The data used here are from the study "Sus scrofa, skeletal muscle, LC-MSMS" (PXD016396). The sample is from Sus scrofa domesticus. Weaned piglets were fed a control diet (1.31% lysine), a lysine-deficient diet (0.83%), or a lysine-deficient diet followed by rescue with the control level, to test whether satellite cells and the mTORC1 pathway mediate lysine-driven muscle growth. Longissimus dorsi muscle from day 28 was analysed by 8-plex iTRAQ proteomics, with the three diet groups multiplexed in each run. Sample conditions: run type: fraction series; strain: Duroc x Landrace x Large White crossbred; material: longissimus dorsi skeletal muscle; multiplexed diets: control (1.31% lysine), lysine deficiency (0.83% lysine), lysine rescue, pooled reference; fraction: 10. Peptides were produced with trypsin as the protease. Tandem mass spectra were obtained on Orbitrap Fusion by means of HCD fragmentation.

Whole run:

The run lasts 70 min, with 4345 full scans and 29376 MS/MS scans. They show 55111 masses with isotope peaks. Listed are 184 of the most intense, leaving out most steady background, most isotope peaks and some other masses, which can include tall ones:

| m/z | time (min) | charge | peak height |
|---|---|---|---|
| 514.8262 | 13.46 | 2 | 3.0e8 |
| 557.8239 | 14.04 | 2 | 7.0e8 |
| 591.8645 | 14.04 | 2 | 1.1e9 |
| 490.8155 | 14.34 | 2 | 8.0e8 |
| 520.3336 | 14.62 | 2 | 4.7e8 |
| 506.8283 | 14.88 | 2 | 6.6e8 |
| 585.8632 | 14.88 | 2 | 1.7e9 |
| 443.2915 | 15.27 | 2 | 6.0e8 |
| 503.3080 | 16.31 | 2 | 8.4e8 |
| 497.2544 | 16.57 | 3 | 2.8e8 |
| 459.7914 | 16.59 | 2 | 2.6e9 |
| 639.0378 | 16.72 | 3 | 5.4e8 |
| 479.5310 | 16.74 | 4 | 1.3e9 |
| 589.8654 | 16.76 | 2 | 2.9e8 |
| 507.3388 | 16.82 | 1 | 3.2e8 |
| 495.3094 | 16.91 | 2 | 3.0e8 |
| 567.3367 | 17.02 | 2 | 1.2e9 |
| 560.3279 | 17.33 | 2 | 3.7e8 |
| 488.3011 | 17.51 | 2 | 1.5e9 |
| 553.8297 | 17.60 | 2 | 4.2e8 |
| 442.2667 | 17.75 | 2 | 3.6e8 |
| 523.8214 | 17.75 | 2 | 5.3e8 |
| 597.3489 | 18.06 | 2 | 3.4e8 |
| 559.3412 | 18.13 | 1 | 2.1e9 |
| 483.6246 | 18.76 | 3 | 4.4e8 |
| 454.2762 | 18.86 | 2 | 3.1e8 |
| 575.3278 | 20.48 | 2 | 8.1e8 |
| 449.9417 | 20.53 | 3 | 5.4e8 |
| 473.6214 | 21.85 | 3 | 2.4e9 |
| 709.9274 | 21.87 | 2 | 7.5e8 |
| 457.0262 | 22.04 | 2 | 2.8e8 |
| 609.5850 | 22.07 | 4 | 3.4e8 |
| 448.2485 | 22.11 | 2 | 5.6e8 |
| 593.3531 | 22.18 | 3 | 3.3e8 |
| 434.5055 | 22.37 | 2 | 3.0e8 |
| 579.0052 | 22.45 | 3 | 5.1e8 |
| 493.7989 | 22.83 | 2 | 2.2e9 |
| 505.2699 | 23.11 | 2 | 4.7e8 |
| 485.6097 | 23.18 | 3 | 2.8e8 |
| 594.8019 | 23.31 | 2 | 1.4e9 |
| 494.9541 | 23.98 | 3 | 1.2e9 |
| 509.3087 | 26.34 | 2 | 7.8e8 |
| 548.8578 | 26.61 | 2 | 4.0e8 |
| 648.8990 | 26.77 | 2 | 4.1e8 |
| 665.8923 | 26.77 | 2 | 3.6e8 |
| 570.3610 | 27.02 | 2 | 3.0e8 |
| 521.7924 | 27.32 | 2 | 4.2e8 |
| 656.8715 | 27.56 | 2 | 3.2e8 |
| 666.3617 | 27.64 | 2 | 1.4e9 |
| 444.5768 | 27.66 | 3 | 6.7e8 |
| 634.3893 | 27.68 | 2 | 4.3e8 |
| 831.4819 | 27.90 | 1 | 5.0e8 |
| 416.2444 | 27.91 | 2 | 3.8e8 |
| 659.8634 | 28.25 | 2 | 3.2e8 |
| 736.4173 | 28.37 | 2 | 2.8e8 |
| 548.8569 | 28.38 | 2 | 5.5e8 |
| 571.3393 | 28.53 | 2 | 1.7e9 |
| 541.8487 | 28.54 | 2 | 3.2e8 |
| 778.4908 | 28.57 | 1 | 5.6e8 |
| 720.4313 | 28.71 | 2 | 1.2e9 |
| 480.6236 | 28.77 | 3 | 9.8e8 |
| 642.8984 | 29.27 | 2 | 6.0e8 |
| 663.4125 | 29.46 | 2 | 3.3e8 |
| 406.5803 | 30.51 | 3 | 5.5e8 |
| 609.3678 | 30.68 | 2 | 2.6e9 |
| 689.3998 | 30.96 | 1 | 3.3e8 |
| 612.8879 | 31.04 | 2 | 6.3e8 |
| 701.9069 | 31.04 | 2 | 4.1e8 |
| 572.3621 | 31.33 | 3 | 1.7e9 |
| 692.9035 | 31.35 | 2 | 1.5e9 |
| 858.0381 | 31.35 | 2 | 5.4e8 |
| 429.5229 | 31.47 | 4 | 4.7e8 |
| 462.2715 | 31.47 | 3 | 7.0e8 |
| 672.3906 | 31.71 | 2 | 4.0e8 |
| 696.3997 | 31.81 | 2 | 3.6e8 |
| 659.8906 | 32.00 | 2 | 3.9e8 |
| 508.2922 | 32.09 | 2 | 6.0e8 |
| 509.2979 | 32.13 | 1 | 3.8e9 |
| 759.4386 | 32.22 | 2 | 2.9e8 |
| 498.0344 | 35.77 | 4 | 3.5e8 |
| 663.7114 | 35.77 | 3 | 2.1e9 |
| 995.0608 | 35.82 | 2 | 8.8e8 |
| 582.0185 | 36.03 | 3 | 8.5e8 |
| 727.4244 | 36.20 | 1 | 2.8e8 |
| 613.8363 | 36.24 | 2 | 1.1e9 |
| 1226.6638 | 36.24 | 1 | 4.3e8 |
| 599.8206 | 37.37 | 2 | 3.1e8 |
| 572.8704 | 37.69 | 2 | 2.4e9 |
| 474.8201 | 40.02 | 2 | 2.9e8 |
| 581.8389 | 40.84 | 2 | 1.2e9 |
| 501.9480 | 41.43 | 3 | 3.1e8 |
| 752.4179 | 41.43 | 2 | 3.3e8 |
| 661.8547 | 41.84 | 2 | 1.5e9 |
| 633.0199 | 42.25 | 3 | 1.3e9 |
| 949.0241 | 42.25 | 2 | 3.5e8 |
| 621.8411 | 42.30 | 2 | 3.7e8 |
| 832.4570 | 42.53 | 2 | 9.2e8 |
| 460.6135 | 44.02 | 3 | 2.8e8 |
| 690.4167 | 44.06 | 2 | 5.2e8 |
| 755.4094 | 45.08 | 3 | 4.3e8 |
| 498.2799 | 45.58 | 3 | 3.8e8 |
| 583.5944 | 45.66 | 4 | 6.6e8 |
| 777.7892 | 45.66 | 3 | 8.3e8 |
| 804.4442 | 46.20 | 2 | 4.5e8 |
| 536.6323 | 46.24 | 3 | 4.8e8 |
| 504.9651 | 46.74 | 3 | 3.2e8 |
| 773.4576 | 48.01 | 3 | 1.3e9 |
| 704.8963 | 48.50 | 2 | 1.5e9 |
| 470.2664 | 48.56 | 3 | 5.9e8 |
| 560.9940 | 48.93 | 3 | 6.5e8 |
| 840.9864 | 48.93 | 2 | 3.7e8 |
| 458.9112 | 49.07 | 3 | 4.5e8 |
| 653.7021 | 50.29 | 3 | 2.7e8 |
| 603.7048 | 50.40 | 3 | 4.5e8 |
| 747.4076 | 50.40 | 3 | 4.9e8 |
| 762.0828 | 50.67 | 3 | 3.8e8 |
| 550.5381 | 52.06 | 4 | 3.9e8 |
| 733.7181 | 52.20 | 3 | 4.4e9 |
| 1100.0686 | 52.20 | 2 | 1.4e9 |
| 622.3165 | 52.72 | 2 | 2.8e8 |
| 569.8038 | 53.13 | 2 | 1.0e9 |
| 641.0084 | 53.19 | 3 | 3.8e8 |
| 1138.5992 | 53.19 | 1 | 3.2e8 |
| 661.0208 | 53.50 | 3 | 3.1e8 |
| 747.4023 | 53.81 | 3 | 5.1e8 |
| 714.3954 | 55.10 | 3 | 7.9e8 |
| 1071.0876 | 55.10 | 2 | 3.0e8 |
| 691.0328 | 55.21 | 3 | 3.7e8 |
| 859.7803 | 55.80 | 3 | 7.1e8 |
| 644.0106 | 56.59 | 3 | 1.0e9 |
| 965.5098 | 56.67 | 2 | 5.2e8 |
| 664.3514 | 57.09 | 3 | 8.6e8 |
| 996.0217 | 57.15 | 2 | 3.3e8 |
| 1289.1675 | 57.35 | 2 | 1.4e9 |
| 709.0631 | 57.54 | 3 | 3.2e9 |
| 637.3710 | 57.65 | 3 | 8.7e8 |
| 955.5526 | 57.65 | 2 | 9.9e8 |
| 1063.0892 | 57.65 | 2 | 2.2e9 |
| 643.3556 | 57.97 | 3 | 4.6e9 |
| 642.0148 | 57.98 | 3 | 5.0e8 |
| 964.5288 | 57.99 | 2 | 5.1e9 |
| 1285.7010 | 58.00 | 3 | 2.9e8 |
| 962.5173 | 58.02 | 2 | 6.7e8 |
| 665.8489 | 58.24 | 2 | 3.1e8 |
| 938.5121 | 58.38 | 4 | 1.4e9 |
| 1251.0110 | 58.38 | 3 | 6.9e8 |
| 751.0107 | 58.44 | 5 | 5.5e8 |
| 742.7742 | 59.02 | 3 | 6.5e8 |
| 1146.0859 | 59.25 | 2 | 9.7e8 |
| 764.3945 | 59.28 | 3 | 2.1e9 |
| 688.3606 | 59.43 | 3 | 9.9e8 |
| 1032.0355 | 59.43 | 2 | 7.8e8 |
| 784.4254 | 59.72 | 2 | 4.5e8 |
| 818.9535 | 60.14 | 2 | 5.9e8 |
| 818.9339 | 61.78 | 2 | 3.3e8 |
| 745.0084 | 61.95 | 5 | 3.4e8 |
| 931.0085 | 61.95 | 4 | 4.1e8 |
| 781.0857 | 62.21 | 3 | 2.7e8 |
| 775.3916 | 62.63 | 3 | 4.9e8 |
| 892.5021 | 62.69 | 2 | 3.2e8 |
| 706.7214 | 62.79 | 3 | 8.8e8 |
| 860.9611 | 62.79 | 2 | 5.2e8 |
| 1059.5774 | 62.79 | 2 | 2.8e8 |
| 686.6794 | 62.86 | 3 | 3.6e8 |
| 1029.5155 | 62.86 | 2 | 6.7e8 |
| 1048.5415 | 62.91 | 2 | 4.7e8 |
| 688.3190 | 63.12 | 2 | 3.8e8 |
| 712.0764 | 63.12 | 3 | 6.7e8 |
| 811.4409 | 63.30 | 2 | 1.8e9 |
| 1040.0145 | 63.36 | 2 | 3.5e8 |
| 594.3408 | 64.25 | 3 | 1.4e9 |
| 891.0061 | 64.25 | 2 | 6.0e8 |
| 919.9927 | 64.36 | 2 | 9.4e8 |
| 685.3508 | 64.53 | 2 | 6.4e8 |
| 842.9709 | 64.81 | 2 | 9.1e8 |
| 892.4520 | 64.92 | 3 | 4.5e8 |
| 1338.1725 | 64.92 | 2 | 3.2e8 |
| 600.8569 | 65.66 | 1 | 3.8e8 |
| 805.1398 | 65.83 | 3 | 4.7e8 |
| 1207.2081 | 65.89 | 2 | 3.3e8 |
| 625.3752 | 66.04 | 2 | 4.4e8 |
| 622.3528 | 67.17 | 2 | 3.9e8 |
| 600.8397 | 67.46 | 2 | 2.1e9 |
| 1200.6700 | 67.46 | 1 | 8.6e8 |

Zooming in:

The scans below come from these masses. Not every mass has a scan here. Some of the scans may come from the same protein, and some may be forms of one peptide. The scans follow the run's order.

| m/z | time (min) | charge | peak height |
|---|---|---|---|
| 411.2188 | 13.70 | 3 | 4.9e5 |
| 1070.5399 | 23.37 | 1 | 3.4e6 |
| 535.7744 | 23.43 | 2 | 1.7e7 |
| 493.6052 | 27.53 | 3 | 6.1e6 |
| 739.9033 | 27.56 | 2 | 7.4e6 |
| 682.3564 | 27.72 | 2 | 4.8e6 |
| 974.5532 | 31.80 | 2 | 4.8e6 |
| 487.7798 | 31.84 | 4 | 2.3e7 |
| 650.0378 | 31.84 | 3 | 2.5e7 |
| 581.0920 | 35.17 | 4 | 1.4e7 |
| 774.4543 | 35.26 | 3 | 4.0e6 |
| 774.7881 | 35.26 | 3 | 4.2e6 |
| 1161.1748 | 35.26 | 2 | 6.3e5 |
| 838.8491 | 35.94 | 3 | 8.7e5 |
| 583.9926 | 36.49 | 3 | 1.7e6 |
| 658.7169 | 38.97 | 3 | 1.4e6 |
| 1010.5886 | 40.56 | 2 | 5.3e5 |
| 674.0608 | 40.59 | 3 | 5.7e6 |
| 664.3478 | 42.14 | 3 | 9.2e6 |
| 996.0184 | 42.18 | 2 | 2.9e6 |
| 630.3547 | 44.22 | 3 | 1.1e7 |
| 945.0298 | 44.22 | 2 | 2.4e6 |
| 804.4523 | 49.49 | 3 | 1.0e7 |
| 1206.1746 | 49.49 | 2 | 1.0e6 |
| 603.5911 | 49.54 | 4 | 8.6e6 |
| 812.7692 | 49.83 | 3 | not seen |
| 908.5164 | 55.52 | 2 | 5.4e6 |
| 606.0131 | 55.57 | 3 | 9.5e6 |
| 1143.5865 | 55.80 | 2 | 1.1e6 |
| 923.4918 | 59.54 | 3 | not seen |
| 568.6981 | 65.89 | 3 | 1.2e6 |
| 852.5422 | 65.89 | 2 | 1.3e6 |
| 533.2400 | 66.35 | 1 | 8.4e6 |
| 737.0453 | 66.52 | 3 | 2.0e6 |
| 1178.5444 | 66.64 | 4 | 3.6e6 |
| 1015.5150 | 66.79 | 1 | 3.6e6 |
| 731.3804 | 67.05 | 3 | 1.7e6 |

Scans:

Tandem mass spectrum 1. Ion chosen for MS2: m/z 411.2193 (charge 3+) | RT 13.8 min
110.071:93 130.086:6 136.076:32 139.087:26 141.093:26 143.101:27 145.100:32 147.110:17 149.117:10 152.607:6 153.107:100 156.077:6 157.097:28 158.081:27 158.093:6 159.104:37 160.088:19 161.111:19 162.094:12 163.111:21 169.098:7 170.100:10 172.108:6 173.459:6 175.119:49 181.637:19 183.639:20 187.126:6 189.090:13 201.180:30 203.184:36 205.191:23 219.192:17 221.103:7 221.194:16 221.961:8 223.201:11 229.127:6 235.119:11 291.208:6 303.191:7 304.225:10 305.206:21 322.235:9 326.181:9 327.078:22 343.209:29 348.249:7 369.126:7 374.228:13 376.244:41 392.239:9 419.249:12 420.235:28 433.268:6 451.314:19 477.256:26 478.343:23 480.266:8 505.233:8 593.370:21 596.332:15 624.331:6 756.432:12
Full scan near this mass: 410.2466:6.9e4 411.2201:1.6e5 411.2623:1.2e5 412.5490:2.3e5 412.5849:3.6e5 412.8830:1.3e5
Peak assignments:
| m/z | ion |
|---|---|
| 175.119 | y1 |
| 343.209 | y3 |
| 172.108 | y3++ |
| 480.266 | y4 |
| 420.235 | b1 |
| 477.256 | b2 |
| 624.331 | b3 |
| 158.093 | y1-NH3 |
| 229.127 | y2-NH3 |
| 326.181 | y3-NH3 |
| 392.239 | a1 |
| 596.332 | a3 |
| 110.071 | imm H |
Leading candidate: [iTRAQ8plex]-DGFQHPAR (confidence 0.98)
Protein: Cell division cycle and apoptosis regulator protein 1 (CCAR1, A0A0B8RTV6)

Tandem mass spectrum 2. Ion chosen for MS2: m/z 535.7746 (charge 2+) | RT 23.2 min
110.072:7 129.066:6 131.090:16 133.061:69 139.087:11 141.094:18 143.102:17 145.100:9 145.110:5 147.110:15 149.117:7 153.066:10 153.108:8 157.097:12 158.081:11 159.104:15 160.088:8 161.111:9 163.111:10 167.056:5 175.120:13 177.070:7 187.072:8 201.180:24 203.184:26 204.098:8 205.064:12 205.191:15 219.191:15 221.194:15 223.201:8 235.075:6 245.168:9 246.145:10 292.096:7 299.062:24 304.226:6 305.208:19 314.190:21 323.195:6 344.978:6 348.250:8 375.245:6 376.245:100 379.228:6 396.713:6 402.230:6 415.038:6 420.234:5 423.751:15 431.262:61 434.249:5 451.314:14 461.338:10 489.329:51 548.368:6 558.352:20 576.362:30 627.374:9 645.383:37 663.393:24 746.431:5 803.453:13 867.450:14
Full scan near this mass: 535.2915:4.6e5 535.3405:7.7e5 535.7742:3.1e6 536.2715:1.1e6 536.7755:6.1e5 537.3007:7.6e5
Peak assignments:
| m/z | ion |
|---|---|
| 133.061 | y1 |
| 204.098 | y2 |
| 376.245 | b1 |
| 489.329 | b2 |
| 576.362 | b3 |
| 663.393 | b4 |
| 867.450 | b6 |
| 187.072 | y2-NH3 |
| 558.352 | b3-H2O |
| 645.383 | b4-H2O |
| 746.431 | b5-CH4SO |
| 803.453 | b6-CH4SO |
| 348.250 | a1 |
| 461.338 | a2 |
| 548.368 | a3 |
| 292.096 | int(SM[Oxidation]G) |
Leading candidate: [iTRAQ8plex]-ALSSM[Oxidation]GAN (confidence 0.99)
Protein: Troponin T, fast skeletal muscle (TNNT3, Q75NG9)

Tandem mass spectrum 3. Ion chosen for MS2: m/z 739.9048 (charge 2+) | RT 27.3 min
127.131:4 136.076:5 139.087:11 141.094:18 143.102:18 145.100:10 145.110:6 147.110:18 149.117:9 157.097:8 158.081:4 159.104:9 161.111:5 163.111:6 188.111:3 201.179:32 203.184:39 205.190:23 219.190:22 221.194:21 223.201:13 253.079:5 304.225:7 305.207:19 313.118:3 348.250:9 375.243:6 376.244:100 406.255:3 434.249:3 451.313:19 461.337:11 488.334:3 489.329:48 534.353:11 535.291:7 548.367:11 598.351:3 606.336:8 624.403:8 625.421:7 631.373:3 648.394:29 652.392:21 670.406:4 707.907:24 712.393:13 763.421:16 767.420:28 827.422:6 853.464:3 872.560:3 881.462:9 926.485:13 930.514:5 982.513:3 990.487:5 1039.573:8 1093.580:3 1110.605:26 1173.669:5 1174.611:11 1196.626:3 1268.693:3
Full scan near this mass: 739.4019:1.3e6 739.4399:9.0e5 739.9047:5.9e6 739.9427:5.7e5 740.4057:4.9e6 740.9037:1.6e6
Peak assignments:
| m/z | ion |
|---|---|
| 451.313 | y1 |
| 598.351 | y2 |
| 712.393 | y3 |
| 827.422 | y4 |
| 926.485 | y5 |
| 406.255 | b1 |
| 652.392 | b3 |
| 767.420 | b4 |
| 881.462 | b5 |
| 534.353 | y2-CH4SO |
| 648.394 | y3-CH4SO |
| 763.421 | y4-CH4SO |
| 624.403 | a3 |
| 853.464 | a5 |
| 707.907 | parent-CH4SO++ |
Leading candidate: [iTRAQ8plex]-TFVDNM[Oxidation]K[iTRAQ8plex] (confidence 0.99)
Protein: Sulfotransferase (ST8SIA1, A0A8D0M8S0)

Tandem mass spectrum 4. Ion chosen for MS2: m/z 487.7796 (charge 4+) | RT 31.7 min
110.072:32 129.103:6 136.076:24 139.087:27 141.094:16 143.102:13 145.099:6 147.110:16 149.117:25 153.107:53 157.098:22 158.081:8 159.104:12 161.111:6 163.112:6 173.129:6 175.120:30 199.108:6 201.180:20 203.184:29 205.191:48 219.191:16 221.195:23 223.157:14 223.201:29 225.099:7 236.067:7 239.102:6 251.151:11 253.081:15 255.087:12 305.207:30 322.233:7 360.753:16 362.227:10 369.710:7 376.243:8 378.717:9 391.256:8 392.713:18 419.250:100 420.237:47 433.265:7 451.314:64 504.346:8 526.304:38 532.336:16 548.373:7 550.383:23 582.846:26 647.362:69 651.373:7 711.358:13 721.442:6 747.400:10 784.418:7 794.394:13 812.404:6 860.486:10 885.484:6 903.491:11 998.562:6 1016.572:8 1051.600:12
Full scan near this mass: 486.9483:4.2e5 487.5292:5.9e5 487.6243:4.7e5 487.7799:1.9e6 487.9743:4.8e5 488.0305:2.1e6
Peak assignments:
| m/z | ion |
|---|---|
| 175.120 | y1 |
| 360.753 | y3++ |
| 1051.600 | y6 |
| 526.304 | y6++ |
| 582.846 | y7++ |
| 651.373 | y8++ |
| 419.250 | b1 |
| 532.336 | b2 |
| 647.362 | b3 |
| 784.418 | b4 |
| 392.713 | b4++ |
| 391.256 | a1 |
| 504.346 | a2 |
| 110.072 | imm H |
Leading candidate: [iTRAQ8plex]-NIDHLSEDK[iTRAQ8plex]LR (confidence 0.99)
Protein: Troponin T, fast skeletal muscle (TNNT3, Q75NG9)

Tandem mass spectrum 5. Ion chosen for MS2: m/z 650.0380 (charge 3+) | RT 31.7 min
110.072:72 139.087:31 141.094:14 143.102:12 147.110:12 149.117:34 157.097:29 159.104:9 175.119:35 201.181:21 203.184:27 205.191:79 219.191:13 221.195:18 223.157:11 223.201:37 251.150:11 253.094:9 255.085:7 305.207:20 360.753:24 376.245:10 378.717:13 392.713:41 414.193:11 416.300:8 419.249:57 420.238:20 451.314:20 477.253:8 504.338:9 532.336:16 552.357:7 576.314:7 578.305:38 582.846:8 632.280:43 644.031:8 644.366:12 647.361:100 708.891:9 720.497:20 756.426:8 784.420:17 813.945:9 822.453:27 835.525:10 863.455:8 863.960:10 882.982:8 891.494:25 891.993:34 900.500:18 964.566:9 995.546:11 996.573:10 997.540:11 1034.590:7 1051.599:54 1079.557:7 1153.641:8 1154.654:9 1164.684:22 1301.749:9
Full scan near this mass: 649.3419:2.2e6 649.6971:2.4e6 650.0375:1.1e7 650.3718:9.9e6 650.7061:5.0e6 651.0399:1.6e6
The same neutral mass as scan 4, in a different charge state and at about the same time. Shared peaks include that scan's b2, b3, b4, b4++, y1, y3++, y6 and y7++.
Peak assignments:
| m/z | ion |
|---|---|
| 175.119 | y1 |
| 720.497 | y3 |
| 360.753 | y3++ |
| 835.525 | y4 |
| 964.566 | y5 |
| 1051.599 | y6 |
| 1164.684 | y7 |
| 582.846 | y7++ |
| 1301.749 | y8 |
| 708.891 | y9++ |
| 419.249 | b1 |
| 532.336 | b2 |
| 647.361 | b3 |
| 784.420 | b4 |
| 392.713 | b4++ |
| 756.426 | y10-H2O++ |
| 504.338 | a2 |
| 644.031 | parent-H2O+++ |
| 644.366 | parent-NH3+++ |
| 251.150 | int(HL) |
| 110.072 | imm H |
Leading candidate: [iTRAQ8plex]-NIDHLSEDK[iTRAQ8plex]LR (confidence 0.99)
Protein: Troponin T, fast skeletal muscle (TNNT3, Q75NG9)

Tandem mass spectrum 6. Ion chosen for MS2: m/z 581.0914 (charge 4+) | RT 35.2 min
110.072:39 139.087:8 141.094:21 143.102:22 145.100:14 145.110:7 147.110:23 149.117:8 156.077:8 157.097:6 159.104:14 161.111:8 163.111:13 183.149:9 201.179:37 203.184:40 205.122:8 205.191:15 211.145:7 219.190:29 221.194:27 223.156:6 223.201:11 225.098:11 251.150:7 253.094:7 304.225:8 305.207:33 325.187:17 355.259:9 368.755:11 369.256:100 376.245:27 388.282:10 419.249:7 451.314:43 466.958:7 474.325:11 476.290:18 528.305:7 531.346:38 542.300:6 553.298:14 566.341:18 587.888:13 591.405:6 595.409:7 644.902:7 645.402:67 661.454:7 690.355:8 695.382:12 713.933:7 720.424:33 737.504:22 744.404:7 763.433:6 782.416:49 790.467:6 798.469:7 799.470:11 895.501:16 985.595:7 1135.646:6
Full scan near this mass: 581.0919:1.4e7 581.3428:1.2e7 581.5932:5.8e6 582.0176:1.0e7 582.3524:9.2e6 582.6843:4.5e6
Peak assignments:
| m/z | ion |
|---|---|
| 451.314 | y1 |
| 566.341 | y2 |
| 695.382 | y3 |
| 782.416 | y4 |
| 895.501 | y5 |
| 744.404 | y10++ |
| 737.504 | b1 |
| 369.256 | b1++ |
| 474.325 | b3++ |
| 531.346 | b4++ |
| 587.888 | b5++ |
| 645.402 | b6++ |
| 713.933 | b7++ |
| 476.290 | b7+++ |
| 183.149 | int(PL-CO) |
| 211.145 | int(PL) |
| 251.150 | int(HL) |
| 325.187 | int(PLN) |
| 553.298 | int(PLNID) |
| 690.355 | int(PLNIDH) |
| 110.072 | imm H |
Leading candidate: [iTRAQ8plex]-K[iTRAQ8plex]PLNIDHLSEDK[iTRAQ8plex] (confidence 0.99)
Protein: Troponin T, fast skeletal muscle (TNNT3, Q75NG9)

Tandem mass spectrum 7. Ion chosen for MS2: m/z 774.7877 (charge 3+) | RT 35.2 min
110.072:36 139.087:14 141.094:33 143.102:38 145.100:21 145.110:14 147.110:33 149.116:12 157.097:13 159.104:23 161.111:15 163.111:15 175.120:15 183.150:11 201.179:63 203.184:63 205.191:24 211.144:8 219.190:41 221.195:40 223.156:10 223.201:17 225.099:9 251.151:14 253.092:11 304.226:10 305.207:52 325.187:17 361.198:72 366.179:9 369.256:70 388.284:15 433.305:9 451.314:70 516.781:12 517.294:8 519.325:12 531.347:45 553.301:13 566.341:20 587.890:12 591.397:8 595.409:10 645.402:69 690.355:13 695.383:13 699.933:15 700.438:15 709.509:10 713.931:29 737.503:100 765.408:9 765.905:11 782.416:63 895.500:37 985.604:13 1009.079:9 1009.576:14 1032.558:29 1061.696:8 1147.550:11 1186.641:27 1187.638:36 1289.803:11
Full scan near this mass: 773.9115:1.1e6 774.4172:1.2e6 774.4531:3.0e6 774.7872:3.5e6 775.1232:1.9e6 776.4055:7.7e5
Peak assignments:
| m/z | ion |
|---|---|
| 451.314 | y1 |
| 566.341 | y2 |
| 695.383 | y3 |
| 782.416 | y4 |
| 895.500 | y5 |
| 1032.558 | y6 |
| 516.781 | y6++ |
| 737.503 | b1 |
| 369.256 | b1++ |
| 1061.696 | b4 |
| 531.347 | b4++ |
| 587.890 | b5++ |
| 1289.803 | b6 |
| 645.402 | b6++ |
| 713.931 | b7++ |
| 433.305 | y1-H2O |
| 709.509 | a1 |
| 183.150 | int(PL-CO) |
| 211.144 | int(PL) |
| 223.156 | int(HL-CO) |
| 225.099 | int(DH-CO) |
| 251.151 | int(HL) |
| 253.092 | int(DH) |
| 325.187 | int(PLN) |
| 690.355 | int(PLNIDH) |
| 110.072 | imm H |
Leading candidate: [iTRAQ8plex]-K[iTRAQ8plex]PLNIDHLSEDK[iTRAQ8plex] selected as M+1 (confidence 0.99)
Protein: Troponin T, fast skeletal muscle (TNNT3, Q75NG9)

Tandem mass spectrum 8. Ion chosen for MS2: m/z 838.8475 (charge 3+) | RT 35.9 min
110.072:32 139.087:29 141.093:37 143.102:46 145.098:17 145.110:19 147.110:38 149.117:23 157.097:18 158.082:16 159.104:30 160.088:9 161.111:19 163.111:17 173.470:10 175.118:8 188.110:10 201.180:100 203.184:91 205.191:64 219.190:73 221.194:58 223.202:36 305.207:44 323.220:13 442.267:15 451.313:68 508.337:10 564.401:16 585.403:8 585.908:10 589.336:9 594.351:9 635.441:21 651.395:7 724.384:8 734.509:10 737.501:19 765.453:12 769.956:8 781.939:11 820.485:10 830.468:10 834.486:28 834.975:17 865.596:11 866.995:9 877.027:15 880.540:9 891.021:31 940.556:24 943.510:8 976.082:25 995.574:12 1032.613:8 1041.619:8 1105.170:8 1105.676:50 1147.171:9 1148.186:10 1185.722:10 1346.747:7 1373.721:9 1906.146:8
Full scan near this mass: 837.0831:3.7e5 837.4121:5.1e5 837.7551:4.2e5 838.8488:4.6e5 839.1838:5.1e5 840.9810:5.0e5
Peak assignments:
| m/z | ion |
|---|---|
| 451.313 | y1 |
| 564.401 | y2 |
| 635.441 | y3 |
| 734.509 | y4 |
| 1105.676 | y7 |
| 737.501 | b1 |
| 585.403 | b2++ |
| 769.956 | b5++ |
| 834.486 | b6++ |
| 891.021 | b7++ |
| 940.556 | b8++ |
| 976.082 | b9++ |
| 1032.613 | b10++ |
| 880.540 | y10-H2O++ |
| 305.207 | whole tag |
| 585.908 | b2++ M+1 |
Leading candidate: [iTRAQ8plex]-K[iTRAQ8plex]K[iTRAQ8plex]E[Dehydrated]EEELVALK[iTRAQ8plex] (confidence 0.30); else [iTRAQ8plex]-K[iTRAQ8plex]K[iTRAQ8plex]EE[Dehydrated]EELVALK[iTRAQ8plex] (confidence 0.30); else [iTRAQ8plex]-K[iTRAQ8plex]K[iTRAQ8plex]EEE[Dehydrated]ELVALK[iTRAQ8plex] (confidence 0.25)
The peaks do not settle the modification site.
Protein: Troponin T, fast skeletal muscle (TNNT3, Q75NG9) (or a close relative)

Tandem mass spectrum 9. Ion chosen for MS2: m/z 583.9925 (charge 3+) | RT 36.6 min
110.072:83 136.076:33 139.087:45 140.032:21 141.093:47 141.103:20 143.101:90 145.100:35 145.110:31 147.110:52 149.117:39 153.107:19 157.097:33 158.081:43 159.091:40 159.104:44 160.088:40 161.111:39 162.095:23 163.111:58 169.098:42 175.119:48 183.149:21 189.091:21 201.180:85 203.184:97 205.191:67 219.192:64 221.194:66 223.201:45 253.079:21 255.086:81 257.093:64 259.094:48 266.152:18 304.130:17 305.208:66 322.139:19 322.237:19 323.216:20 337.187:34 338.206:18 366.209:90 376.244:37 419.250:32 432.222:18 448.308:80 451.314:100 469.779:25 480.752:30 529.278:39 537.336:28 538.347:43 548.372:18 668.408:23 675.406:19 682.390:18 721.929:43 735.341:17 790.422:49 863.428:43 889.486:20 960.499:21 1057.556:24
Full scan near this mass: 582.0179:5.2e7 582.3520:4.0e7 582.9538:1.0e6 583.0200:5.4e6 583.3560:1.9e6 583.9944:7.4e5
Peak assignments:
| m/z | ion |
|---|---|
| 451.314 | y1 |
| 538.347 | y2 |
| 675.406 | y3 |
| 338.206 | y3++ |
| 376.244 | b1 |
| 790.422 | b5 |
| 889.486 | b6 |
| 1057.556 | b7-H2O |
| 110.072 | imm H |
| 159.091 | imm W |
| 305.208 | whole tag |
Leading candidate: [iTRAQ8plex]-AVGEEVWHSK[iTRAQ8plex] (confidence 0.99)
Protein: Neural cell adhesion molecule 1 (NCAM1, A0A4X1TBA5)

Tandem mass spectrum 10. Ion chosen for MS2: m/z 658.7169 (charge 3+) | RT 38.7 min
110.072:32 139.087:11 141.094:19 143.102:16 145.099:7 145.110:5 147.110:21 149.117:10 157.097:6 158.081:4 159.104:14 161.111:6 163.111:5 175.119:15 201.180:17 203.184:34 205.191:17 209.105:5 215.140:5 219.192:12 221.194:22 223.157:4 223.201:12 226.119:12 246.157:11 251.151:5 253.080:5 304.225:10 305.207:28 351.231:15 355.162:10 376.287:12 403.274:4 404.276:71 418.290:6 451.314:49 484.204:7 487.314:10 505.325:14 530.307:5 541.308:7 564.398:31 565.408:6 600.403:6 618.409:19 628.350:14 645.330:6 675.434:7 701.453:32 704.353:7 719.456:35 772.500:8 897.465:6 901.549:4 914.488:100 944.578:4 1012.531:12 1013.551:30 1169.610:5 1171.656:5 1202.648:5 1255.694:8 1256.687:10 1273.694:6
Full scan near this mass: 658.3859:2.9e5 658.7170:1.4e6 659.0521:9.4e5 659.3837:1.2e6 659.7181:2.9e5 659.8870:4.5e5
Peak assignments:
| m/z | ion |
|---|---|
| 451.314 | y1 |
| 564.398 | y2 |
| 701.453 | y3 |
| 351.231 | y3++ |
| 772.500 | y4 |
| 944.578 | b6 |
| 1202.648 | b8 |
| 1273.694 | b9 |
| 1013.551 | y6-NH3 |
| 1255.694 | b9-H2O |
| 1256.687 | b9-NH3 |
| 628.350 | b9-H2O++ |
| 110.072 | imm H |
Leading candidate: [iTRAQ8plex]-RLVEAAEEAHLK[iTRAQ8plex] (confidence 0.98)
Protein: Calcium voltage-gated channel auxiliary subunit alpha2delta 3 (CACNA2D3, A0A8D0RFN3)

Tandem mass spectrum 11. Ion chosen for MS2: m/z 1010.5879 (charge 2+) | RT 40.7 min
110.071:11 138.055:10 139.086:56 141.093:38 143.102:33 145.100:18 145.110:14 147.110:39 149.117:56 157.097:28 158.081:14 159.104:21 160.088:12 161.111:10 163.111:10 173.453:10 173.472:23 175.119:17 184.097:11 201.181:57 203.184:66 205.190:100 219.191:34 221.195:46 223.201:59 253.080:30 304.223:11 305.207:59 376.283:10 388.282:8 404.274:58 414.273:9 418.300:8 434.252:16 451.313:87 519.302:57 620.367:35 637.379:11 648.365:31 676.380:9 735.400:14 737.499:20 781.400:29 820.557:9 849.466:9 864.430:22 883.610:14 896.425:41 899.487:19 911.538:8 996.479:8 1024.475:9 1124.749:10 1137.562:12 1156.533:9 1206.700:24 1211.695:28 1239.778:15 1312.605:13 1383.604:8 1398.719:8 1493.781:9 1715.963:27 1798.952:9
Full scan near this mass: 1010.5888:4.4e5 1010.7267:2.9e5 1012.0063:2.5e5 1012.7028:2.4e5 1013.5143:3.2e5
Peak assignments:
| m/z | ion |
|---|---|
| 451.313 | y1 |
| 883.610 | y2 |
| 1124.749 | y4 |
| 1239.778 | y5 |
| 404.274 | b1 |
| 519.302 | b2 |
| 781.400 | b4 |
| 896.425 | b5 |
| 1137.562 | b7 |
| 648.365 | b3-H2O |
| 376.283 | a1 |
| 305.207 | whole tag |
Leading candidate: [iTRAQ8plex]-VDFDDIQK[iTRAQ8plex]K[iTRAQ8plex] (confidence 0.99)
Protein: Troponin T, fast skeletal muscle (TNNT3, Q75NG9)

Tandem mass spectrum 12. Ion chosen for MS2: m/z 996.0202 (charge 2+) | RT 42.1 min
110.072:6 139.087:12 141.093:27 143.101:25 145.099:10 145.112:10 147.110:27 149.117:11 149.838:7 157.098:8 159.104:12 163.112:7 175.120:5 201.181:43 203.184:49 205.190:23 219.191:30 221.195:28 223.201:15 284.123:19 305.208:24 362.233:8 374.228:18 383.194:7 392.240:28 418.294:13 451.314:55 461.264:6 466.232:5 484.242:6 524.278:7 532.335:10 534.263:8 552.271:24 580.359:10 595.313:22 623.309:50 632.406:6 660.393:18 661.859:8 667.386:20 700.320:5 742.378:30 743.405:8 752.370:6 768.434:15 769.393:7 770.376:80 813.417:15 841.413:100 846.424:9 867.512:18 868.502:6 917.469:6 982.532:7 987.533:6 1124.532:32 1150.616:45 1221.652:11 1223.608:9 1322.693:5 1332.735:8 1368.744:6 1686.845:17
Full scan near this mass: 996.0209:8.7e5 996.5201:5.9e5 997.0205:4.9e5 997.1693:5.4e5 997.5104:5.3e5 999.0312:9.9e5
Peak assignments:
| m/z | ion |
|---|---|
| 451.314 | y1 |
| 580.359 | y2 |
| 667.386 | y3 |
| 768.434 | y4 |
| 867.512 | y5 |
| 982.532 | y6 |
| 1150.616 | y8 |
| 1221.652 | y9 |
| 1368.744 | y10 |
| 392.240 | b1 |
| 552.271 | b2 |
| 623.309 | b3 |
| 770.376 | b4 |
| 841.413 | b5 |
| 1124.532 | b8 |
| 1223.608 | b9 |
| 534.263 | b2-H2O |
| 752.370 | b4-H2O |
| 524.278 | a2 |
| 595.313 | a3 |
| 742.378 | a4 |
| 813.417 | a5 |
| 284.123 | int(PAD) |
| 305.208 | whole tag |
Leading candidate: [iTRAQ8plex]-SC[Carbamidomethyl]AFAPADVTSEK[iTRAQ8plex] (confidence 0.99)
Protein: 3-hydroxyacyl-CoA dehydrogenase type-2 (HSD17B10, A0A8D1WB63)

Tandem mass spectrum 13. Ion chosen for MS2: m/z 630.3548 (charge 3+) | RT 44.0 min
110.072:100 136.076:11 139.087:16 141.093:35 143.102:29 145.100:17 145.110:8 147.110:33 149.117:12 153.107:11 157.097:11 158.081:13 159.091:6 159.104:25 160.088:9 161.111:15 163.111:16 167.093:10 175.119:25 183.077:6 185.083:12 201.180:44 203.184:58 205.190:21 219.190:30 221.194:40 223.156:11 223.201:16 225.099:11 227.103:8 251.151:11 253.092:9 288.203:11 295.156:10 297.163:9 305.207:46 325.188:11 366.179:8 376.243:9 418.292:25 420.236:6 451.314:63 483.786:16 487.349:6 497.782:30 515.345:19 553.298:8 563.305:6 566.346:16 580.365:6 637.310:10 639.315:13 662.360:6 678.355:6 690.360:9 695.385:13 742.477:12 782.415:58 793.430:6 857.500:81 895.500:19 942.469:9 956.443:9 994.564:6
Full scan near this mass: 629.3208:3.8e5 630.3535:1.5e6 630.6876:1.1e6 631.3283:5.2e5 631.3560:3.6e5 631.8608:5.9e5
Compared with scan 6, this peptide measures about 432.29 Da lighter. The peaks in common include that scan's y1, y2, y3, y4 and y5. Moved by the same mass, divided by the ion's charge: scan 6's b7++ to 497.782 (b6++ here).
Peak assignments:
| m/z | ion |
|---|---|
| 451.314 | y1 |
| 566.346 | y2 |
| 695.385 | y3 |
| 782.415 | y4 |
| 895.500 | y5 |
| 515.345 | b2 |
| 742.477 | b4 |
| 857.500 | b5 |
| 994.564 | b6 |
| 497.782 | b6++ |
| 662.360 | b9++ |
| 678.355 | y3-NH3 |
| 487.349 | a2 |
| 366.179 | int(IDH) |
| 110.072 | imm H |
Leading candidate: [iTRAQ8plex]-PLNIDHLSEDK[iTRAQ8plex] (confidence 0.99)
Protein: Troponin T, fast skeletal muscle (TNNT3, Q75NG9)

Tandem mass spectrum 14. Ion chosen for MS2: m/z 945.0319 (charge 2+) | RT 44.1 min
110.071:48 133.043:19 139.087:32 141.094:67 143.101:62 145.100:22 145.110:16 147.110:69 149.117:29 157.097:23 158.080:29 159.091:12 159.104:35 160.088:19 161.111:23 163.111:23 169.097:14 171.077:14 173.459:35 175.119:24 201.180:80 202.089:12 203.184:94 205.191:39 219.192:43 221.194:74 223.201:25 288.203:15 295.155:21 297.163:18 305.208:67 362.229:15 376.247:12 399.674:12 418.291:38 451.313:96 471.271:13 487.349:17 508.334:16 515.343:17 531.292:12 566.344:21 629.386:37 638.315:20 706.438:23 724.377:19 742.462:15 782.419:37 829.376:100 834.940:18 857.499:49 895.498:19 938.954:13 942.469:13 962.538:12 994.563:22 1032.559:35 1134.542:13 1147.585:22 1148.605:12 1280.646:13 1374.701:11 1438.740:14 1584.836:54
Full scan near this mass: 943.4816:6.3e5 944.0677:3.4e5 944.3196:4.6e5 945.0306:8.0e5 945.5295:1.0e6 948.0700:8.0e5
The same neutral mass as scan 13, at another charge and at about the same time. Recurring here: that scan's b2, b4, b5, b6, y1, y2, y4 and y5.
Peak assignments:
| m/z | ion |
|---|---|
| 451.313 | y1 |
| 566.344 | y2 |
| 782.419 | y4 |
| 895.498 | y5 |
| 1032.559 | y6 |
| 1147.585 | y7 |
| 1374.701 | y9 |
| 515.343 | b2 |
| 629.386 | b3 |
| 742.462 | b4 |
| 857.499 | b5 |
| 994.563 | b6 |
| 1438.740 | b10 |
| 487.349 | a2 |
| 110.071 | imm H |
Leading candidate: [iTRAQ8plex]-PLNIDHLSEDK[iTRAQ8plex] (confidence 0.99)
Protein: Troponin T, fast skeletal muscle (TNNT3, Q75NG9)

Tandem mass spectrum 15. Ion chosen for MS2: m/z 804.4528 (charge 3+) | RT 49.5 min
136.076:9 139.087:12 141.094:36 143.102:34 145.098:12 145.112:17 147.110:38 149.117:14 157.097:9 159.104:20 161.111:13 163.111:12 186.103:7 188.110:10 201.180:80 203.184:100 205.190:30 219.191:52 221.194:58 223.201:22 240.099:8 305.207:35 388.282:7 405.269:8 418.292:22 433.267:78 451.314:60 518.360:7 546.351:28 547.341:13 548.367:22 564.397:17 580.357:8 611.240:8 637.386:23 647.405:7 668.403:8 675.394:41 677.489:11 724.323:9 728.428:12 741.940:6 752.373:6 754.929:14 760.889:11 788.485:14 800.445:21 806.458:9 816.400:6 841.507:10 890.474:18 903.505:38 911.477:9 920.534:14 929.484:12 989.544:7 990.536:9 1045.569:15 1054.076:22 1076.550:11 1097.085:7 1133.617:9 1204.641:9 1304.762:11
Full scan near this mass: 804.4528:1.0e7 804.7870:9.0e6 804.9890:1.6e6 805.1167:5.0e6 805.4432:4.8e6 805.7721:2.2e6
Peak assignments:
| m/z | ion |
|---|---|
| 451.314 | y1 |
| 580.357 | y2 |
| 637.386 | y3 |
| 800.445 | y4 |
| 929.484 | y5 |
| 1076.550 | y6 |
| 754.929 | y7++ |
| 433.267 | b1 |
| 546.351 | b2 |
| 675.394 | b3 |
| 788.485 | b4 |
| 903.505 | b5 |
| 668.403 | b6++ |
| 741.940 | b7++ |
| 806.458 | b8++ |
| 911.477 | y5-H2O |
| 405.269 | a1 |
| 518.360 | a2 |
| 647.405 | a3 |
| 136.076 | imm Y |
Leading candidate: [iTRAQ8plex]-QLEIDK[iTRAQ8plex]FEYGEK[iTRAQ8plex] (confidence 0.99)
Protein: Troponin T, fast skeletal muscle (TNNT3, Q75NG9)

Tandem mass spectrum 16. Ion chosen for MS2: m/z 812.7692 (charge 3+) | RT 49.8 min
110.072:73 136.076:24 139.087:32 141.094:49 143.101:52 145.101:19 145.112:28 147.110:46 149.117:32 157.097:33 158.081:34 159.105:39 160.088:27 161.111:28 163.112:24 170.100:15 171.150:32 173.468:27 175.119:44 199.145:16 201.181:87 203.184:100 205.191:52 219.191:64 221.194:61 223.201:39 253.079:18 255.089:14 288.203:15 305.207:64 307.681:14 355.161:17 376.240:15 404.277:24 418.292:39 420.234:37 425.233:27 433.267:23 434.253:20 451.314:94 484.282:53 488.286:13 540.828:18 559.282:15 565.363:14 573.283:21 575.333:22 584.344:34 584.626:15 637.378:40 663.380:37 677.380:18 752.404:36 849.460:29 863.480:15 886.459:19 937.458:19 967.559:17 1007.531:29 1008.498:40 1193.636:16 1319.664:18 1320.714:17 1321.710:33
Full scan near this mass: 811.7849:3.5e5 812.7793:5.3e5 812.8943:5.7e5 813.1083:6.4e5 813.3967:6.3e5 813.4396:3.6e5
Peak assignments:
| m/z | ion |
|---|---|
| 451.314 | y1 |
| 637.378 | y3 |
| 752.404 | y4 |
| 849.460 | y5 |
| 425.233 | y5++ |
| 420.234 | b1 |
| 967.559 | b3 |
| 484.282 | b3++ |
| 540.828 | b4++ |
| 584.344 | b5++ |
| 677.380 | b6++ |
| 575.333 | b5-H2O++ |
Leading candidate: [iTRAQ8plex]-DK[iTRAQ8plex]DISWFSPN[Deamidated]GEK[iTRAQ8plex] (confidence 0.99)
Protein: Neural cell adhesion molecule 1 (NCAM1, A0A4X1TBA5)

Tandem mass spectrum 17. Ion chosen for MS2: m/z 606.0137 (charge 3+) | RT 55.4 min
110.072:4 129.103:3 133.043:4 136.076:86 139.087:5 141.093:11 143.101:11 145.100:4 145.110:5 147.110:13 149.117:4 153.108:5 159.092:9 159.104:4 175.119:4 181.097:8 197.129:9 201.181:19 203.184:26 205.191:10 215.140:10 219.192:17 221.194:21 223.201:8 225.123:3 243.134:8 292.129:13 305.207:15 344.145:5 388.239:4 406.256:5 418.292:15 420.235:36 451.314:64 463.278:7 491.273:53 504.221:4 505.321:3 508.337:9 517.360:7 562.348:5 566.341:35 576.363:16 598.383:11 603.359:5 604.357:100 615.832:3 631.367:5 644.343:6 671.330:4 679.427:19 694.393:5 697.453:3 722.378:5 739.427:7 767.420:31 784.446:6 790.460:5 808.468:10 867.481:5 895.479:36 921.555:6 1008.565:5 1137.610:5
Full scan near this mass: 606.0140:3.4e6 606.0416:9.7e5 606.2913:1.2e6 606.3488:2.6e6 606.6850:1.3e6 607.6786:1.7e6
Peak assignments:
| m/z | ion |
|---|---|
| 451.314 | y1 |
| 566.341 | y2 |
| 679.427 | y3 |
| 808.468 | y4 |
| 921.555 | y5 |
| 420.235 | b1 |
| 491.273 | b2 |
| 604.357 | b3 |
| 767.420 | b4 |
| 895.479 | b5 |
| 1008.565 | b6 |
| 1137.610 | b7 |
| 790.460 | y4-H2O |
| 463.278 | a2 |
| 576.363 | a3 |
| 739.427 | a4 |
| 867.481 | a5 |
| 215.140 | int(LE-CO) |
| 225.123 | int(LE-H2O) |
| 243.134 | int(LE) |
| 292.129 | int(YQ) |
| 136.076 | imm Y |
Leading candidate: [iTRAQ8plex]-DALYQLEIDK[iTRAQ8plex] (confidence 0.99)
Protein: Troponin T, fast skeletal muscle (TNNT3, Q75NG9)

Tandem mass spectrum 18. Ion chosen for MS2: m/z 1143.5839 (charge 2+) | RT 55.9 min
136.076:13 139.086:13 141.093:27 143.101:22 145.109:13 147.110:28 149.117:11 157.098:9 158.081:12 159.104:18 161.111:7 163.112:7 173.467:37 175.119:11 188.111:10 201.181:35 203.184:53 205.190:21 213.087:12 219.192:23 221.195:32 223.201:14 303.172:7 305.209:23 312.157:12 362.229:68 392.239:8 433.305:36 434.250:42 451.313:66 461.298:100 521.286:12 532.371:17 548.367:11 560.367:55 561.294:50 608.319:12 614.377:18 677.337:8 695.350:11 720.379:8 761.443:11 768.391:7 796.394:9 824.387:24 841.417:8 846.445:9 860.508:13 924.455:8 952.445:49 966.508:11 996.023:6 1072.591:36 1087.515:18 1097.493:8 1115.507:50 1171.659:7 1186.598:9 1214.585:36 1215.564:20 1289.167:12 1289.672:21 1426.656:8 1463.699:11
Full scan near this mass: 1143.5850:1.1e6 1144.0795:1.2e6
Peak assignments:
| m/z | ion |
|---|---|
| 451.313 | y1 |
| 614.377 | y2 |
| 761.443 | y3 |
| 860.508 | y4 |
| 1072.591 | y6 |
| 1171.659 | y7 |
| 434.250 | b1 |
| 521.286 | b2 |
| 608.319 | b3 |
| 695.350 | b4 |
| 824.387 | b5 |
| 952.445 | b6 |
| 1115.507 | b7 |
| 1214.585 | b8 |
| 1426.656 | b10 |
| 433.305 | y1-H2O |
| 677.337 | b4-H2O |
| 1097.493 | b7-H2O |
| 796.394 | a5 |
| 924.455 | a6 |
| 1087.515 | a7 |
| 136.076 | imm Y |
| 305.209 | whole tag |
Leading candidate: [iTRAQ8plex]-ESSSEQYVPDVFYK[iTRAQ8plex] (confidence 0.99)
Protein: Nuclear protein localization protein 4 homolog (NPLOC4, A0A286ZWG1)

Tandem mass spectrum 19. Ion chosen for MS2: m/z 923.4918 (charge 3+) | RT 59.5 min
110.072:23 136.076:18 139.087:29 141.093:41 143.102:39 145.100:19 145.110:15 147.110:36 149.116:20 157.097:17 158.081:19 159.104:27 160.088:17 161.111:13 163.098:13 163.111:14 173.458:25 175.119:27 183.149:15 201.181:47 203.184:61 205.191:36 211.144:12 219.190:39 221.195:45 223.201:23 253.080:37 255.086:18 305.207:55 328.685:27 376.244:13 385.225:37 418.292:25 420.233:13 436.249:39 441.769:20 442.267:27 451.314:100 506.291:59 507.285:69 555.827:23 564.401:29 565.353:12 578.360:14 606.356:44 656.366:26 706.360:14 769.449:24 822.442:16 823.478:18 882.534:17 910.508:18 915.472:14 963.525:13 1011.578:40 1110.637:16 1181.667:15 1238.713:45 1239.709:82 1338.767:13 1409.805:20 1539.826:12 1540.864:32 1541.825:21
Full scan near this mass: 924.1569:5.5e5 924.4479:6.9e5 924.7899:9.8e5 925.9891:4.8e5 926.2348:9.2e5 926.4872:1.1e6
Peak assignments:
| m/z | ion |
|---|---|
| 451.314 | y1 |
| 564.401 | y2 |
| 823.478 | y5 |
| 910.508 | y6 |
| 442.267 | b1 |
| 656.366 | b3 |
| 328.685 | b3++ |
| 769.449 | b4 |
| 385.225 | b4++ |
| 882.534 | b5 |
| 441.769 | b5++ |
| 1011.578 | b6 |
| 506.291 | b6++ |
| 1110.637 | b7 |
| 555.827 | b7++ |
| 1181.667 | b8 |
| 1539.826 | b11 |
| 110.072 | imm H |
Leading candidate: [iTRAQ8plex]-HVDLLEVAQETDGFSGSDLK[iTRAQ8plex] (confidence 0.99)
Protein: Outer mitochondrial transmembrane helix translocase (ATAD1, A0A8D1LN75)

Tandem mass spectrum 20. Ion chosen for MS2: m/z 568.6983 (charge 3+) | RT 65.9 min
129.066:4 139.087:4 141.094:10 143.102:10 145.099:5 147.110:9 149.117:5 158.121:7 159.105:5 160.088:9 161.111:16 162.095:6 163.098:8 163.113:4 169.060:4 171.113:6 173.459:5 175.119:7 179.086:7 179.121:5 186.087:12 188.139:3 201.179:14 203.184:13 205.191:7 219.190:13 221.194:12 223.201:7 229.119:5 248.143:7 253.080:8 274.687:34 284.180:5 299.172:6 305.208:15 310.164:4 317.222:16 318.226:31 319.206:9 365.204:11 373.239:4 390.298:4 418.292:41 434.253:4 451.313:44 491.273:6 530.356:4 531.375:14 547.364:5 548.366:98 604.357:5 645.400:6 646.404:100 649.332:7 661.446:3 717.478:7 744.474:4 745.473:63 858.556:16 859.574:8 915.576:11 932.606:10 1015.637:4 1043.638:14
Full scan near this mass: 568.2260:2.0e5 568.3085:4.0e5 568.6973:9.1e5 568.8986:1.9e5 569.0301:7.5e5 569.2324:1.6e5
Peak assignments:
| m/z | ion |
|---|---|
| 451.313 | y1 |
| 548.366 | y2 |
| 274.687 | y2++ |
| 661.446 | y3 |
| 418.292 | b1 |
| 531.375 | b2 |
| 646.404 | b3 |
| 745.473 | b4 |
| 858.556 | b5 |
| 915.576 | b6 |
| 1043.638 | b7 |
| 530.356 | y2-H2O |
| 390.298 | a1 |
| 717.478 | a4 |
| 1015.637 | a7 |
| 171.113 | int(LG) |
| 186.087 | int(GQ) |
| 305.208 | whole tag |
Leading candidate: [iTRAQ8plex]-ILDVLGQIPK[iTRAQ8plex] (confidence 0.99)
Protein: NADH dehydrogenase [ubiquinone] 1 alpha subcomplex subunit 5 (A0A8D0XSP9)

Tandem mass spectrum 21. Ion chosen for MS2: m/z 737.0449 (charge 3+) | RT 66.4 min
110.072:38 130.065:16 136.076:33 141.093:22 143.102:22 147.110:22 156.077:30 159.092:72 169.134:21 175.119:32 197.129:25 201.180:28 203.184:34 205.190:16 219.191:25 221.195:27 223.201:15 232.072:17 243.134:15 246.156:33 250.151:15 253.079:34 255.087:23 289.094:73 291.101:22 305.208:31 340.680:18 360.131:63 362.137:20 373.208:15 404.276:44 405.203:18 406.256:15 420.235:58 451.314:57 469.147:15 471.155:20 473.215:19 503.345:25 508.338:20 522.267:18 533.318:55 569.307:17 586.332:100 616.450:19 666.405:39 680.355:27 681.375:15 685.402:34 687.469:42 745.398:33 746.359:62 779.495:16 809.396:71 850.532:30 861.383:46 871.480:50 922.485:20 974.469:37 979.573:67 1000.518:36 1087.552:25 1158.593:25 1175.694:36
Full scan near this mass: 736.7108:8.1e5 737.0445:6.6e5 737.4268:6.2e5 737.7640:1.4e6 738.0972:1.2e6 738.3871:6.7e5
Peak assignments:
| m/z | ion |
|---|---|
| 175.119 | y1 |
| 246.156 | y2 |
| 522.267 | y4 |
| 746.359 | y6 |
| 861.383 | y7 |
| 974.469 | y8 |
| 1087.552 | y9 |
| 1158.593 | y10 |
| 420.235 | b1 |
| 533.318 | b2 |
| 680.355 | b3 |
| 809.396 | b4 |
| 922.485 | b5 |
| 745.398 | b4-CH4SO |
| 110.072 | imm H |
Leading candidate: [iTRAQ8plex]-DLM[Oxidation]ELQALIDSHFEAR selected as M+1 (confidence 0.98)
Protein: Troponin T, fast skeletal muscle (TNNT3, Q75NG9)

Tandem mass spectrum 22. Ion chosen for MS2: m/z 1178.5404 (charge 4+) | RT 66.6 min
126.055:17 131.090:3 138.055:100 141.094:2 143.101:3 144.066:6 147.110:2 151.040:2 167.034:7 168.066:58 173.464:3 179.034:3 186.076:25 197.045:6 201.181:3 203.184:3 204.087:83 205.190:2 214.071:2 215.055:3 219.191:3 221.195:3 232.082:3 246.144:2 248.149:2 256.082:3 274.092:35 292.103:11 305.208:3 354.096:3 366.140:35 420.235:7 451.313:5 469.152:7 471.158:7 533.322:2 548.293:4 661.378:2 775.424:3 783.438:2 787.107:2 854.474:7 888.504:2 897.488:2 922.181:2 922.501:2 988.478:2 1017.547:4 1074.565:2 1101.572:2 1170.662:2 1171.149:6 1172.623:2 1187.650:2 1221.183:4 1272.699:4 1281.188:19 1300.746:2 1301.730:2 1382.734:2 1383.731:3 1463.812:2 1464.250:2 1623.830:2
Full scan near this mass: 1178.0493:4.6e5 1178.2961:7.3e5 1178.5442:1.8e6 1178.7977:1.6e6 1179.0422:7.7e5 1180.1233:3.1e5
Peak assignments:
| m/z | ion |
|---|---|
| 451.313 | y1 |
| 420.235 | b1 |
| 533.322 | b2 |
| 661.378 | b3 |
| 775.424 | b4 |
| 888.504 | b5 |
| 1017.547 | b6 |
| 1074.565 | b7 |
| 1187.650 | b8 |
| 1300.746 | b9 |
| 783.438 | b11++ |
| 897.488 | b13++ |
| 138.055 | HexNAc fragment oxonium |
| 144.066 | HexNAc fragment oxonium |
| 168.066 | HexNAc-2H2O oxonium |
| 186.076 | HexNAc-H2O oxonium |
| 204.087 | HexNAc oxonium |
| 366.140 | HexHexNAc oxonium |
| 854.474 | Y1+++ |
| 1281.188 | Y1++ |
| 1382.734 | Y2++ |
Leading candidate: [iTRAQ8plex]-DLQNLEGILHQVENK[iTRAQ8plex] carrying about 2353 Da of N-glycan of unsettled composition (confidence 0.90)
Protein: Fibrinogen gamma chain (FGG, A0A8D1JIK3)

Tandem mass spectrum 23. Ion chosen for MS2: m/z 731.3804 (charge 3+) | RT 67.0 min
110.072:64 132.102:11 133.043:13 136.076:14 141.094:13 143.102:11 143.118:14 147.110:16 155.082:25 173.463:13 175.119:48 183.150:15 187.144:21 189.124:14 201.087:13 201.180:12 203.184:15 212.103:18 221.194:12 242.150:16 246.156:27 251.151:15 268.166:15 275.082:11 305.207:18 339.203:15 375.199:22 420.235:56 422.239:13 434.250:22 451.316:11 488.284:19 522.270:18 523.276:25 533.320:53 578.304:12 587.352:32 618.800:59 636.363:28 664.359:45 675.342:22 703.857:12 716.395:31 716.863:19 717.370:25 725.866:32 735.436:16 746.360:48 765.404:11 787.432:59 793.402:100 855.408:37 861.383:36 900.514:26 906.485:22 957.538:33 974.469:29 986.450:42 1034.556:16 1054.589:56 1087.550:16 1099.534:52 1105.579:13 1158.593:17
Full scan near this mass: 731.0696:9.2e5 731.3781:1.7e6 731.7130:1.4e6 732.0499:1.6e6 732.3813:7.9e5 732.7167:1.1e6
Peak assignments:
| m/z | ion |
|---|---|
| 175.119 | y1 |
| 246.156 | y2 |
| 375.199 | y3 |
| 522.270 | y4 |
| 746.360 | y6 |
| 861.383 | y7 |
| 974.469 | y8 |
| 1087.550 | y9 |
| 1158.593 | y10 |
| 420.235 | b1 |
| 533.320 | b2 |
| 664.359 | b3 |
| 793.402 | b4 |
| 906.485 | b5 |
| 1034.556 | b6 |
| 1105.579 | b7 |
| 636.363 | a3 |
| 110.072 | imm H |
Leading candidate: [iTRAQ8plex]-DLMELQALIDSHFEAR (confidence 0.99)
Protein: Troponin T, fast skeletal muscle (TNNT3, Q75NG9)

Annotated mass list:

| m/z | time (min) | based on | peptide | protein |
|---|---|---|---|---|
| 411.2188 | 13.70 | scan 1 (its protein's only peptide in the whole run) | [iTRAQ8plex]-DGFQHPAR | CCAR1 (rests on one peptide) |
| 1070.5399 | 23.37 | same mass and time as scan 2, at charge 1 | [iTRAQ8plex]-ALSSM[Oxidation]GAN | TNNT3 |
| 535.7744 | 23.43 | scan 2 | [iTRAQ8plex]-ALSSM[Oxidation]GAN | TNNT3 |
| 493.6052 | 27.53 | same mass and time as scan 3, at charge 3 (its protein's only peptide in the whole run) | [iTRAQ8plex]-TFVDNM[Oxidation]K[iTRAQ8plex] | ST8SIA1 (rests on one peptide) |
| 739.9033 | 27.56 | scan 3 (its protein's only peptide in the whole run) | [iTRAQ8plex]-TFVDNM[Oxidation]K[iTRAQ8plex] | ST8SIA1 (rests on one peptide) |
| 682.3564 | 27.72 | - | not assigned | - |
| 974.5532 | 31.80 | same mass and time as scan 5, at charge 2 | [iTRAQ8plex]-NIDHLSEDK[iTRAQ8plex]LR | TNNT3 |
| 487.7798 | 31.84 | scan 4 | [iTRAQ8plex]-NIDHLSEDK[iTRAQ8plex]LR | TNNT3 |
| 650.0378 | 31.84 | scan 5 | [iTRAQ8plex]-NIDHLSEDK[iTRAQ8plex]LR | TNNT3 |
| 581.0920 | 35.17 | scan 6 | [iTRAQ8plex]-K[iTRAQ8plex]PLNIDHLSEDK[iTRAQ8plex] | TNNT3 |
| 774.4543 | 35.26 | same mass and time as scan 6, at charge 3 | [iTRAQ8plex]-K[iTRAQ8plex]PLNIDHLSEDK[iTRAQ8plex] | TNNT3 |
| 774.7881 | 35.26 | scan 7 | [iTRAQ8plex]-K[iTRAQ8plex]PLNIDHLSEDK[iTRAQ8plex] selected as M+1 | TNNT3 |
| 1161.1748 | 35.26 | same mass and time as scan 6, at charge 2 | [iTRAQ8plex]-K[iTRAQ8plex]PLNIDHLSEDK[iTRAQ8plex] | TNNT3 |
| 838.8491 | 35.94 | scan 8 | [iTRAQ8plex]-K[iTRAQ8plex]K[iTRAQ8plex]E[Dehydrated]EEELVALK[iTRAQ8plex] (site uncertain) | TNNT3 (or a close relative) |
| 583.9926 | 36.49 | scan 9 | [iTRAQ8plex]-AVGEEVWHSK[iTRAQ8plex] | NCAM1 |
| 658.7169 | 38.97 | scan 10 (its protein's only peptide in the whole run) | [iTRAQ8plex]-RLVEAAEEAHLK[iTRAQ8plex] | CACNA2D3 (rests on one peptide) |
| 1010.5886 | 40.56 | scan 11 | [iTRAQ8plex]-VDFDDIQK[iTRAQ8plex]K[iTRAQ8plex] | TNNT3 |
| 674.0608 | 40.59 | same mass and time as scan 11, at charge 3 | [iTRAQ8plex]-VDFDDIQK[iTRAQ8plex]K[iTRAQ8plex] | TNNT3 |
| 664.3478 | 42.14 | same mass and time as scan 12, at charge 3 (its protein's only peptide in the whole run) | [iTRAQ8plex]-SC[Carbamidomethyl]AFAPADVTSEK[iTRAQ8plex] | HSD17B10 (rests on one peptide) |
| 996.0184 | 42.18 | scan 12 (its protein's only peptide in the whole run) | [iTRAQ8plex]-SC[Carbamidomethyl]AFAPADVTSEK[iTRAQ8plex] | HSD17B10 (rests on one peptide) |
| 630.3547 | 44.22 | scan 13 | [iTRAQ8plex]-PLNIDHLSEDK[iTRAQ8plex] | TNNT3 |
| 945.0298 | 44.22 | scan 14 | [iTRAQ8plex]-PLNIDHLSEDK[iTRAQ8plex] | TNNT3 |
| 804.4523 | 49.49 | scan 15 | [iTRAQ8plex]-QLEIDK[iTRAQ8plex]FEYGEK[iTRAQ8plex] | TNNT3 |
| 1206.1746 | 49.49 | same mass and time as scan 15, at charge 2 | [iTRAQ8plex]-QLEIDK[iTRAQ8plex]FEYGEK[iTRAQ8plex] | TNNT3 |
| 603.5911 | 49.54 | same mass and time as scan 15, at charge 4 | [iTRAQ8plex]-QLEIDK[iTRAQ8plex]FEYGEK[iTRAQ8plex] | TNNT3 |
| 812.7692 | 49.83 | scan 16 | [iTRAQ8plex]-DK[iTRAQ8plex]DISWFSPN[Deamidated]GEK[iTRAQ8plex] | NCAM1 |
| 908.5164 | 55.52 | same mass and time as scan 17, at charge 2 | [iTRAQ8plex]-DALYQLEIDK[iTRAQ8plex] | TNNT3 |
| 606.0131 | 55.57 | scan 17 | [iTRAQ8plex]-DALYQLEIDK[iTRAQ8plex] | TNNT3 |
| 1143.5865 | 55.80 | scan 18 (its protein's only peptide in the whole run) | [iTRAQ8plex]-ESSSEQYVPDVFYK[iTRAQ8plex] | NPLOC4 (rests on one peptide) |
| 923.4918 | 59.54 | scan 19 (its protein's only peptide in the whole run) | [iTRAQ8plex]-HVDLLEVAQETDGFSGSDLK[iTRAQ8plex] | ATAD1 (rests on one peptide) |
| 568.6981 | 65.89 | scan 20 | [iTRAQ8plex]-ILDVLGQIPK[iTRAQ8plex] | NADH dehydrogenase [ubiquinone] 1 alpha subcomplex subunit 5 (A0A8D0XSP9) |
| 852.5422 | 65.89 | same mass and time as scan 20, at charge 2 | [iTRAQ8plex]-ILDVLGQIPK[iTRAQ8plex] | NADH dehydrogenase [ubiquinone] 1 alpha subcomplex subunit 5 (A0A8D0XSP9) |
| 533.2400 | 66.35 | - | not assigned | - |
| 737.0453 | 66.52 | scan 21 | [iTRAQ8plex]-DLM[Oxidation]ELQALIDSHFEAR selected as M+1 | TNNT3 |
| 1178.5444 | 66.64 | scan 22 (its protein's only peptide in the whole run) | [iTRAQ8plex]-DLQNLEGILHQVENK[iTRAQ8plex] carrying about 2353 Da of N-glycan of unsettled composition | FGG (rests on one peptide) |
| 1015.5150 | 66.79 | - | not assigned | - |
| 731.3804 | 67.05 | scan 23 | [iTRAQ8plex]-DLMELQALIDSHFEAR | TNNT3 |

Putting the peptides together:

- Scans 2, 4, 5, 6, 7, 8, 11, 13, 14, 15, 17, 21 and 23: 9 peptides of Troponin T, fast skeletal muscle (TNNT3, Q75NG9). These scans cover residues 67-75, 80-106, 159-166, 197-210 and 218-233 of its 271 residues. 1 of the peptides could also come from a close relative.
- Scans 9 and 16: 2 peptides of Neural cell adhesion molecule 1 (NCAM1, A0A4X1TBA5). These scans cover residues 74-86 and 573-582 of its 1156 residues.